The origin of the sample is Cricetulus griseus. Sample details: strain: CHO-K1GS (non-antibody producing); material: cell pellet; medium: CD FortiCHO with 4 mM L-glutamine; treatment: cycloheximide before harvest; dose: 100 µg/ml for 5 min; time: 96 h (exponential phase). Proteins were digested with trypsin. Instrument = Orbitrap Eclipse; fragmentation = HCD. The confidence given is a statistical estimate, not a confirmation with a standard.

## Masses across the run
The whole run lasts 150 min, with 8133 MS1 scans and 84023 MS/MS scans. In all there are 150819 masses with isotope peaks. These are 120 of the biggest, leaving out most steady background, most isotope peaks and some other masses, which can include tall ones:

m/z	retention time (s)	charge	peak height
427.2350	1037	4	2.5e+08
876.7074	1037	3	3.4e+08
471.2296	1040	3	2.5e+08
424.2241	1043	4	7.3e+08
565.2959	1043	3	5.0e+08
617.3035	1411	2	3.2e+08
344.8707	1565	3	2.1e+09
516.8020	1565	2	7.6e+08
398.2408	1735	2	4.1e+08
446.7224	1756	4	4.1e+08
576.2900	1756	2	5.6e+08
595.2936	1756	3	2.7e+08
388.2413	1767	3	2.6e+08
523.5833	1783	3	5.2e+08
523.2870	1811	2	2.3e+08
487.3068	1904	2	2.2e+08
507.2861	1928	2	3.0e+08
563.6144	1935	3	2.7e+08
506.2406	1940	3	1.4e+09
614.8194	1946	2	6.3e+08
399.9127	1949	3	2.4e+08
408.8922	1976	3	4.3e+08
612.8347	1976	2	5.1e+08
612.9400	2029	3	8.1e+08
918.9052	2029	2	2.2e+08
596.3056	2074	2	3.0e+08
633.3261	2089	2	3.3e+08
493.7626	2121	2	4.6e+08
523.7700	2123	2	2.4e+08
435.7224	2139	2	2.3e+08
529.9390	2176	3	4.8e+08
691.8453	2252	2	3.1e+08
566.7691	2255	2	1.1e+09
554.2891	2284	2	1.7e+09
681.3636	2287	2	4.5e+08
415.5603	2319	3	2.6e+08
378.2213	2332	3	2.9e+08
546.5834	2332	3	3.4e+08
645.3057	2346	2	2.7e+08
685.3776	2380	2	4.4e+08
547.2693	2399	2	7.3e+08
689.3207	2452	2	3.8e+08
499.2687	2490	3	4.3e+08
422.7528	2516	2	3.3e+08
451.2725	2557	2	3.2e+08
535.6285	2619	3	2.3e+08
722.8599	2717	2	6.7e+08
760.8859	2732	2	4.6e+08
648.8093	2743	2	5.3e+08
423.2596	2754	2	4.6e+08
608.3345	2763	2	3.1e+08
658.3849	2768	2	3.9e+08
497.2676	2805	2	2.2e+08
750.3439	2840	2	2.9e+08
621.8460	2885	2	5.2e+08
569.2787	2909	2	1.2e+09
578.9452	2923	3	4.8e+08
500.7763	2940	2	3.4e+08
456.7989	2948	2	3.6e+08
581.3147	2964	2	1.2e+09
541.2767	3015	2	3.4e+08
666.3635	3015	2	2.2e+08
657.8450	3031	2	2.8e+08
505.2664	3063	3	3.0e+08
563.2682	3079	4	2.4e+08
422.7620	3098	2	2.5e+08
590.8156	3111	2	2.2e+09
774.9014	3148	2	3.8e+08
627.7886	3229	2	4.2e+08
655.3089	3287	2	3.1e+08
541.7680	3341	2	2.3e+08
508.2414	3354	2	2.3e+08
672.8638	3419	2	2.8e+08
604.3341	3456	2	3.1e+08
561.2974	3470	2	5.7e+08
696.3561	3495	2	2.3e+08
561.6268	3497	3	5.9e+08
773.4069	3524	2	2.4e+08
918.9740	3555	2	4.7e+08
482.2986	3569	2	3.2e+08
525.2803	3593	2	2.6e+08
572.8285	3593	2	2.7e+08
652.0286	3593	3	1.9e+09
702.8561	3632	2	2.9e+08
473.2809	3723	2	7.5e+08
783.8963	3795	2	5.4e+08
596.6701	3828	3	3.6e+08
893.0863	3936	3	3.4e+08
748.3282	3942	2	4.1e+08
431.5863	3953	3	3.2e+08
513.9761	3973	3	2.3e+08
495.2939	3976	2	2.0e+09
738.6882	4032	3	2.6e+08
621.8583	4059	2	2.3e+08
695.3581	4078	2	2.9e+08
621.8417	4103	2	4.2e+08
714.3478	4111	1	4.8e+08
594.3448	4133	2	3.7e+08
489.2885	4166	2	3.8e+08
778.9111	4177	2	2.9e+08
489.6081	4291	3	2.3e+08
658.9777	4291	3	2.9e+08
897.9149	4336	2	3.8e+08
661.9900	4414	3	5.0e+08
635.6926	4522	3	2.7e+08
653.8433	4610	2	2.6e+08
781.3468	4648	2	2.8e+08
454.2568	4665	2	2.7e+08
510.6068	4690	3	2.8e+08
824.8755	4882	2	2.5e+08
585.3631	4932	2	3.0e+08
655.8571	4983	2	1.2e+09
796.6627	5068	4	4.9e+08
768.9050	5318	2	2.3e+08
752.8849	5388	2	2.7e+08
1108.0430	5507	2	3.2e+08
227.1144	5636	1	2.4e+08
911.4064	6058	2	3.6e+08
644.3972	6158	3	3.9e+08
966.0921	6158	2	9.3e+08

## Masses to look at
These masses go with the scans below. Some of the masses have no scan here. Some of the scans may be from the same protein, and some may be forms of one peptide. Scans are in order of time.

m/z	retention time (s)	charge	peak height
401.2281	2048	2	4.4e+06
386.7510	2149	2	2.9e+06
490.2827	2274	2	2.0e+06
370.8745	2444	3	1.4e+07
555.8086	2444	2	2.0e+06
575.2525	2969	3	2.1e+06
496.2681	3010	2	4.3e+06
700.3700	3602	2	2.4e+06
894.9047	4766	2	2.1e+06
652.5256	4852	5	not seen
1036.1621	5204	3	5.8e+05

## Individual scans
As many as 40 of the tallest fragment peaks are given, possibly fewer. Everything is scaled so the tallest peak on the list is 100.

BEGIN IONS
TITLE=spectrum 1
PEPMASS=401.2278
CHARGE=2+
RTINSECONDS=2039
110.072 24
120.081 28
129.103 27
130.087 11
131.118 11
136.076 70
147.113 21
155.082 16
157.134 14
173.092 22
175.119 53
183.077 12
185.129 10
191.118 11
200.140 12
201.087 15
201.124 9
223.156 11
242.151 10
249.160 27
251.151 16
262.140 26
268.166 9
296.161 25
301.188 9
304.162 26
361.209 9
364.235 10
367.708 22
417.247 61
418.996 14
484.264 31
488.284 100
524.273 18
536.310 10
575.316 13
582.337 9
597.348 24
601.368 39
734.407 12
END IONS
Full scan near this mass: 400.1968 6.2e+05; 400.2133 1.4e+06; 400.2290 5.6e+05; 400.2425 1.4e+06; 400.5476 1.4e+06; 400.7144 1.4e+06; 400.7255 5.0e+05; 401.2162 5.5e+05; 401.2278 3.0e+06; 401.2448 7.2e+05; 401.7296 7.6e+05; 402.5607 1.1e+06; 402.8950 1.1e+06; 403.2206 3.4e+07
Call: EALALER
Conf.: 99%
From: Lon protease homolog, mitochondrial (Lonp1, A0A9J7G0I4)
Assigned peaks:
157.134  int AL-28
173.092  a2
175.119  y1
183.077  b2-18
185.129  int AL
201.087  b2
296.161  b3-18
301.188  y5^2
304.162  y2
417.247  y3
488.284  y4
601.368  y5

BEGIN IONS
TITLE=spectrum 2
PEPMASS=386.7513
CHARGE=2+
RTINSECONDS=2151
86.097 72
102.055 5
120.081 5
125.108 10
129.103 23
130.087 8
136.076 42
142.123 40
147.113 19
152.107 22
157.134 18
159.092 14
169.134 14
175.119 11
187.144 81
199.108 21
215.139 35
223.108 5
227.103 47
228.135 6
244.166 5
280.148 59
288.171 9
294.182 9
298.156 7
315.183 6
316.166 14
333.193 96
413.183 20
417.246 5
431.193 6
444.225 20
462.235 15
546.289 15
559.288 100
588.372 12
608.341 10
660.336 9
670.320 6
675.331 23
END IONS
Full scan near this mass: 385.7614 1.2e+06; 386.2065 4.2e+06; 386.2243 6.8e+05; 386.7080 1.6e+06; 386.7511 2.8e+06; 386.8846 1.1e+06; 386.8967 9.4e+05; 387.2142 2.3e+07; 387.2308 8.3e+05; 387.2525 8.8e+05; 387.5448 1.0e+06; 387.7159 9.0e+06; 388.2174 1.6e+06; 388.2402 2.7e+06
Call: VQLTIAK
Conf.: 40%
From: 2-oxoglutarate and iron-dependent oxygenase domain-containing protein 3 isoform X1 (Ogfod3, A0A9J7GA71), if the peptide is right
Assigned peaks:
86.097  imm. L/I
129.103  y1-18
130.087  y1-17
147.113  y1
228.135  b2

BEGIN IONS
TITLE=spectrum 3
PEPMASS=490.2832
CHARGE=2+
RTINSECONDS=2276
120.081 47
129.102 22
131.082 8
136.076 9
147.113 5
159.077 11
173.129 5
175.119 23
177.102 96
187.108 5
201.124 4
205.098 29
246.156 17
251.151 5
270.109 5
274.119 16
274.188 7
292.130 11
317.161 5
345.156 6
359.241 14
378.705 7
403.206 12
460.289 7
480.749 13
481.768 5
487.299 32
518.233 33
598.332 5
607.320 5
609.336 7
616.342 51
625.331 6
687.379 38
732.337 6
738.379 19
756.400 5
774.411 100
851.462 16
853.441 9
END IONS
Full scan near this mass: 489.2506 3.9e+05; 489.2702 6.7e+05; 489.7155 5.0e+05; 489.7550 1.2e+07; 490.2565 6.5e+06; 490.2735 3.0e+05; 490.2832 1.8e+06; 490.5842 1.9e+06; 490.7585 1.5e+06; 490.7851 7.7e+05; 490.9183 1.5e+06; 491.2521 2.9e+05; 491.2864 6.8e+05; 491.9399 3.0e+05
Call: KLESFLSR
Conf.: 99%
From: rRNA biogenesis protein RRP36 (Rrp36, A0A9J7KB88)
Assigned peaks:
120.081  imm. F
175.119  y1
481.768  prec-17^2
609.336  y5
738.379  y6
851.462  y7
Probably mixed in: GFSAEQIAR (2+), giving b2 205.098, y2 246.156, b3 292.130, y3 359.241, y4 487.299, y5 616.342, y6 687.379, y7 774.411

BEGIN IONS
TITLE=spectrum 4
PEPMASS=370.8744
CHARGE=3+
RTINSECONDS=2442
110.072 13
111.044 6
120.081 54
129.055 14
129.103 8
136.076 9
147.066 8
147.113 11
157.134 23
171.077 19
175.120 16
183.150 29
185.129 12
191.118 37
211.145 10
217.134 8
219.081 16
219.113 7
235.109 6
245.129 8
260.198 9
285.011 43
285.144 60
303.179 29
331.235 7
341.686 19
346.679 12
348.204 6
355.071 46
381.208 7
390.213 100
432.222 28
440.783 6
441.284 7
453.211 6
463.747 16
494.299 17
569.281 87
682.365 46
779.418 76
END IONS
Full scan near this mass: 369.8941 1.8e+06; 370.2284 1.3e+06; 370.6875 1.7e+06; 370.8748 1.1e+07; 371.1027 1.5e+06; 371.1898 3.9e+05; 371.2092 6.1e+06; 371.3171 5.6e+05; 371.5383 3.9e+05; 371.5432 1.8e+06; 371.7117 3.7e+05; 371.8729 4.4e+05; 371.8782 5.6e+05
Call: IAFPLHEQR
Conf.: 99%
From: Lon protease homolog, mitochondrial (Lonp1, A0A9J7G0I4)
Assigned peaks:
110.072  imm. H
120.081  imm. F
157.134  a2
175.120  y1
183.150  int PL-28
185.129  b2
191.118  int AF-28
211.145  int PL
217.134  int FP-28
219.113  int AF
245.129  int FP
285.144  y4^2
303.179  y2
341.686  y5^2
348.204  int PLH
381.208  y6-18^2
390.213  y6^2
432.222  y3
463.747  y7^2
569.281  y4
682.365  y5
779.418  y6

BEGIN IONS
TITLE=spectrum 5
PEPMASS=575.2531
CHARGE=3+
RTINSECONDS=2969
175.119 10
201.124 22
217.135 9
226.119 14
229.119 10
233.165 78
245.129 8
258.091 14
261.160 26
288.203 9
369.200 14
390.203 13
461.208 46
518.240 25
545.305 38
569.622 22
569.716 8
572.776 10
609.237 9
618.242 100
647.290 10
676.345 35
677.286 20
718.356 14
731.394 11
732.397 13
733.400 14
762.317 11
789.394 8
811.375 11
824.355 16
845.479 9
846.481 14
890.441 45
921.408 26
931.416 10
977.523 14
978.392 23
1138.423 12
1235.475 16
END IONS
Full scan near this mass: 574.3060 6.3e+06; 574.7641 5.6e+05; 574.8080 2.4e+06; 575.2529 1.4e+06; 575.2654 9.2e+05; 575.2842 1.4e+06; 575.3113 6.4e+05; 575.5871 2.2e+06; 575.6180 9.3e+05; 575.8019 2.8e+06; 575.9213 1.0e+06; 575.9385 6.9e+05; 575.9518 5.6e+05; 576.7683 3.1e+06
Call: FIEVPC[Carbamidomethyl]SEDYDGHR
Conf.: 99%
From: 2-oxoglutarate and iron-dependent oxygenase domain-containing protein 3 isoform X1 (Ogfod3, A0A9J7GA71)
Assigned peaks:
175.119  y1
201.124  int EV-28
229.119  int EV
233.165  a2
258.091  int PC[Carbamidomethyl]
261.160  b2
369.200  y3
390.203  b3
569.716  y9^2
609.237  y10-18^2
618.242  y10^2
647.290  y5
762.317  y6
978.392  y8
1138.423  y9
1235.475  y10

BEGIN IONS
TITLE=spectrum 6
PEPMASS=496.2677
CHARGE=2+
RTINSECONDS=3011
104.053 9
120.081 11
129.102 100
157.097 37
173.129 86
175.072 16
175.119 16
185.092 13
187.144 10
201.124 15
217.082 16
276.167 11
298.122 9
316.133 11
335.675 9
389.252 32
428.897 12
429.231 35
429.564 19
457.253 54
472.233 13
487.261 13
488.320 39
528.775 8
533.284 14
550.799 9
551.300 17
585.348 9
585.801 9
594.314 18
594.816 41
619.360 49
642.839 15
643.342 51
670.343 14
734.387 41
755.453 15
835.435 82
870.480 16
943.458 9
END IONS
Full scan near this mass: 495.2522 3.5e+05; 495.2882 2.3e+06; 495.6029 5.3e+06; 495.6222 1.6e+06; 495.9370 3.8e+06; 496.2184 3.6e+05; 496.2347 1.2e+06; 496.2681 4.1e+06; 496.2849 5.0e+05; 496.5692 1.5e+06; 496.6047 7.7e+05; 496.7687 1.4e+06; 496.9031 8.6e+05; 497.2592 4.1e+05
Call: GVTDMVITR
Conf.: 99%
From: 2-oxoglutarate and iron-dependent oxygenase domain-containing protein 3 isoform X1 (Ogfod3, A0A9J7GA71)
Assigned peaks:
104.053  imm. M
129.102  a2
157.097  b2
175.119  y1
217.082  int TD
276.167  y2
389.252  y3
487.261  prec-18^2
488.320  y4
619.360  y5
734.387  y6
835.435  y7
Probably mixed in: SIPSMVDGLKPGQR (3+), giving b2 201.124, y4 457.253, y5 585.348, y7 755.453, y8 870.480

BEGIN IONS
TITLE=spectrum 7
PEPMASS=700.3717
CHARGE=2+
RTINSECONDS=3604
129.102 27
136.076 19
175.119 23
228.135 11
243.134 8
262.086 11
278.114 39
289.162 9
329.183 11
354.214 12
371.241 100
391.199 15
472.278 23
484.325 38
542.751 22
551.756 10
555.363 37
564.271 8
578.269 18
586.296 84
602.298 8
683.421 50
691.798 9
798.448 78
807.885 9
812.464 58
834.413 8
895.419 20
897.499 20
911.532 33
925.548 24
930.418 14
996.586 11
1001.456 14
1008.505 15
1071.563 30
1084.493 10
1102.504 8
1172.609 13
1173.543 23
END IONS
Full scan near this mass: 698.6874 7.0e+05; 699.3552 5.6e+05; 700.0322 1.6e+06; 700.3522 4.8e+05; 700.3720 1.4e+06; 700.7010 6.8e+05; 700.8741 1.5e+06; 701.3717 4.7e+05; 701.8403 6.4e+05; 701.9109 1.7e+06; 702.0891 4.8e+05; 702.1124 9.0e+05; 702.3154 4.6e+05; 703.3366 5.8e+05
Call: AGVTC[Carbamidomethyl]IVLPAENR
Conf.: 99%
From: Lon protease homolog, mitochondrial (Lonp1, A0A9J7G0I4)
Assigned peaks:
175.119  y1
228.135  b3
289.162  y2
329.183  b4
586.296  y5
602.298  b6
798.448  y7
911.532  y8
1071.563  y9
1172.609  y10
Probably mixed in: KQAQEESEATALEQAIPVR (3+), giving y3 371.241, y4 484.325, y5 555.363, y6 683.421, y7 812.464, y8 925.548, b8 930.418, y9 996.586, b9 1001.456, b10 1102.504, b11 1173.543

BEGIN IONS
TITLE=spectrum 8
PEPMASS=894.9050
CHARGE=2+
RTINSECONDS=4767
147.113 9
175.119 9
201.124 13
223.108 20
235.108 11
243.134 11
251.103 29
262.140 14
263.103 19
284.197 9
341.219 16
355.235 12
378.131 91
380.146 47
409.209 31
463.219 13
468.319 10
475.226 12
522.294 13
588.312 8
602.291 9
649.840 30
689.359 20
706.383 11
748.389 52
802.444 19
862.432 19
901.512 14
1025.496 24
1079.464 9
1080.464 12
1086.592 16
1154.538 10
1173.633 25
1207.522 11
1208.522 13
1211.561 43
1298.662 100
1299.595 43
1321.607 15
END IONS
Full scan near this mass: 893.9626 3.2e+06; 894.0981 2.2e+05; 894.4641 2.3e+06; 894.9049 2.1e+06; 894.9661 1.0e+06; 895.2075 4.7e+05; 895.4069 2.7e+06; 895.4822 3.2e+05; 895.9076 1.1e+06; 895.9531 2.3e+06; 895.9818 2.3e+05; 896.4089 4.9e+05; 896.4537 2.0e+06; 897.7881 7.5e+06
Call: FDDLSGEYNPEIFDK
Conf.: 99%
From: rRNA biogenesis protein RRP36 (Rrp36, A0A9J7KB88)
Assigned peaks:
147.113  y1
235.108  a2
262.140  y2
263.103  b2
378.131  b3
409.209  y3
522.294  y4
748.389  y6
862.432  y7
1025.496  y8
1154.538  y9
1211.561  y10

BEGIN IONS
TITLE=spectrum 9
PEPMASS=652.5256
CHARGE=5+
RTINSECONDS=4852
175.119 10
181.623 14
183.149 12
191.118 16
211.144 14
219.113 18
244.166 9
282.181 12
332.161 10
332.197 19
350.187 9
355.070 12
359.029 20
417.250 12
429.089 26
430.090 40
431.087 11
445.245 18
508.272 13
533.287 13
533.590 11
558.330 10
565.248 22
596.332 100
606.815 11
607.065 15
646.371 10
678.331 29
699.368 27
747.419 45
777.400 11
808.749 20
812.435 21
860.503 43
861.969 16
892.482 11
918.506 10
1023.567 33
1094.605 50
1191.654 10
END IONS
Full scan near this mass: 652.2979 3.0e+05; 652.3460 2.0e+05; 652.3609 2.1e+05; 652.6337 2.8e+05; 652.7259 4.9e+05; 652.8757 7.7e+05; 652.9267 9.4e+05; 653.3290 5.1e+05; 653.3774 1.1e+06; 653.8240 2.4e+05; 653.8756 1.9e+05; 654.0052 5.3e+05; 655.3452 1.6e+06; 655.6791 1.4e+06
Call: AFLMEQDPDNDFLVTSHIHLHVPEGATPK
Conf.: 90%
From: Lon protease homolog, mitochondrial (Lonp1, A0A9J7G0I4)
Assigned peaks:
191.118  a2
219.113  b2
244.166  y2
332.197  b3
350.187  y7^2
508.272  y14^3
699.368  y7
808.749  y22^3
812.435  y15^2
861.969  y16^2
918.506  y17^2
Probably mixed in: LPAYLTIQMVR (2+), giving y1 175.119, b2 211.144, b3 282.181, b4 445.245, y4 533.287, b5 558.330, y5 646.371, y6 747.419, y7 860.503, y8 1023.567, y9 1094.605, y10 1191.654

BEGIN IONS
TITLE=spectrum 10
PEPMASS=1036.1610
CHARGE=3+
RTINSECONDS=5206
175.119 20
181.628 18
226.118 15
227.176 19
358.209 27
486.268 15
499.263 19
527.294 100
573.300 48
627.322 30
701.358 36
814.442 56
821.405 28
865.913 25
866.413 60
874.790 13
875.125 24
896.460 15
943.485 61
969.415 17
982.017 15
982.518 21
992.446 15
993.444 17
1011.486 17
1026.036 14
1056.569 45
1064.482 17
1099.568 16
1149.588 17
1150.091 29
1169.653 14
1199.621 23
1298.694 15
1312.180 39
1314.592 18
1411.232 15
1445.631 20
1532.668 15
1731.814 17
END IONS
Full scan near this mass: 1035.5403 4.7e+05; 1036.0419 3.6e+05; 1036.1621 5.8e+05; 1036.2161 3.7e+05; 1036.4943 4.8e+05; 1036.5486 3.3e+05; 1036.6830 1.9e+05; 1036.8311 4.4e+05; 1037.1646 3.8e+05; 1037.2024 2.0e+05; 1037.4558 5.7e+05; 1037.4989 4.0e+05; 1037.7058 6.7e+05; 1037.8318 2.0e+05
Call: RVAGDQPTADTSDMSFEELLELQSQGGPK
Conf.: 99%
From: rRNA biogenesis protein RRP36 (Rrp36, A0A9J7KB88)
Assigned peaks:
226.118  int QP
227.176  int LL
358.209  y4
486.268  y5
499.263  b5
573.300  y6
627.322  b6
701.358  y7
814.442  y8
896.460  b9
943.485  y9
969.415  b18^2
1011.486  b10
1056.569  y10
1169.653  y11
1298.694  y12
1314.592  b13
1445.631  b14
1532.668  b15

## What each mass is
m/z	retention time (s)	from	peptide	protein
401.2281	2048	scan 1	EALALER	Lonp1
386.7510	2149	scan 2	VQLTIAK (only a guess)	Ogfod3, if the peptide is right
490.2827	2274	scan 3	KLESFLSR	Rrp36
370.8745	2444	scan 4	IAFPLHEQR	Lonp1
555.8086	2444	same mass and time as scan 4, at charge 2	IAFPLHEQR	Lonp1
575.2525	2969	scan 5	FIEVPC[Carbamidomethyl]SEDYDGHR	Ogfod3
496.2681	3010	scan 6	GVTDMVITR	Ogfod3
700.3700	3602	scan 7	AGVTC[Carbamidomethyl]IVLPAENR	Lonp1
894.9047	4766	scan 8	FDDLSGEYNPEIFDK	Rrp36
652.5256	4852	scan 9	AFLMEQDPDNDFLVTSHIHLHVPEGATPK	Lonp1
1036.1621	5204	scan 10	RVAGDQPTADTSDMSFEELLELQSQGGPK	Rrp36

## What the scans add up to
- Scans 1, 4, 7 and 9: 4 peptides of Lon protease homolog, mitochondrial (Lonp1, A0A9J7G0I4). These scans cover residues 823-851, 905-917 and 945-960 of its 960 residues.
- Scans 3, 8 and 10: 3 peptides of rRNA biogenesis protein RRP36 (Rrp36, A0A9J7KB88). These scans cover residues 21-49, 105-119 and 217-224 of its 242 residues.
- Scans 5 and 6: 2 peptides of 2-oxoglutarate and iron-dependent oxygenase domain-containing protein 3 isoform X1 (Ogfod3, A0A9J7GA71). These scans cover residues 81-94 and 107-115 of its 330 residues. Scan 2 may belong here too.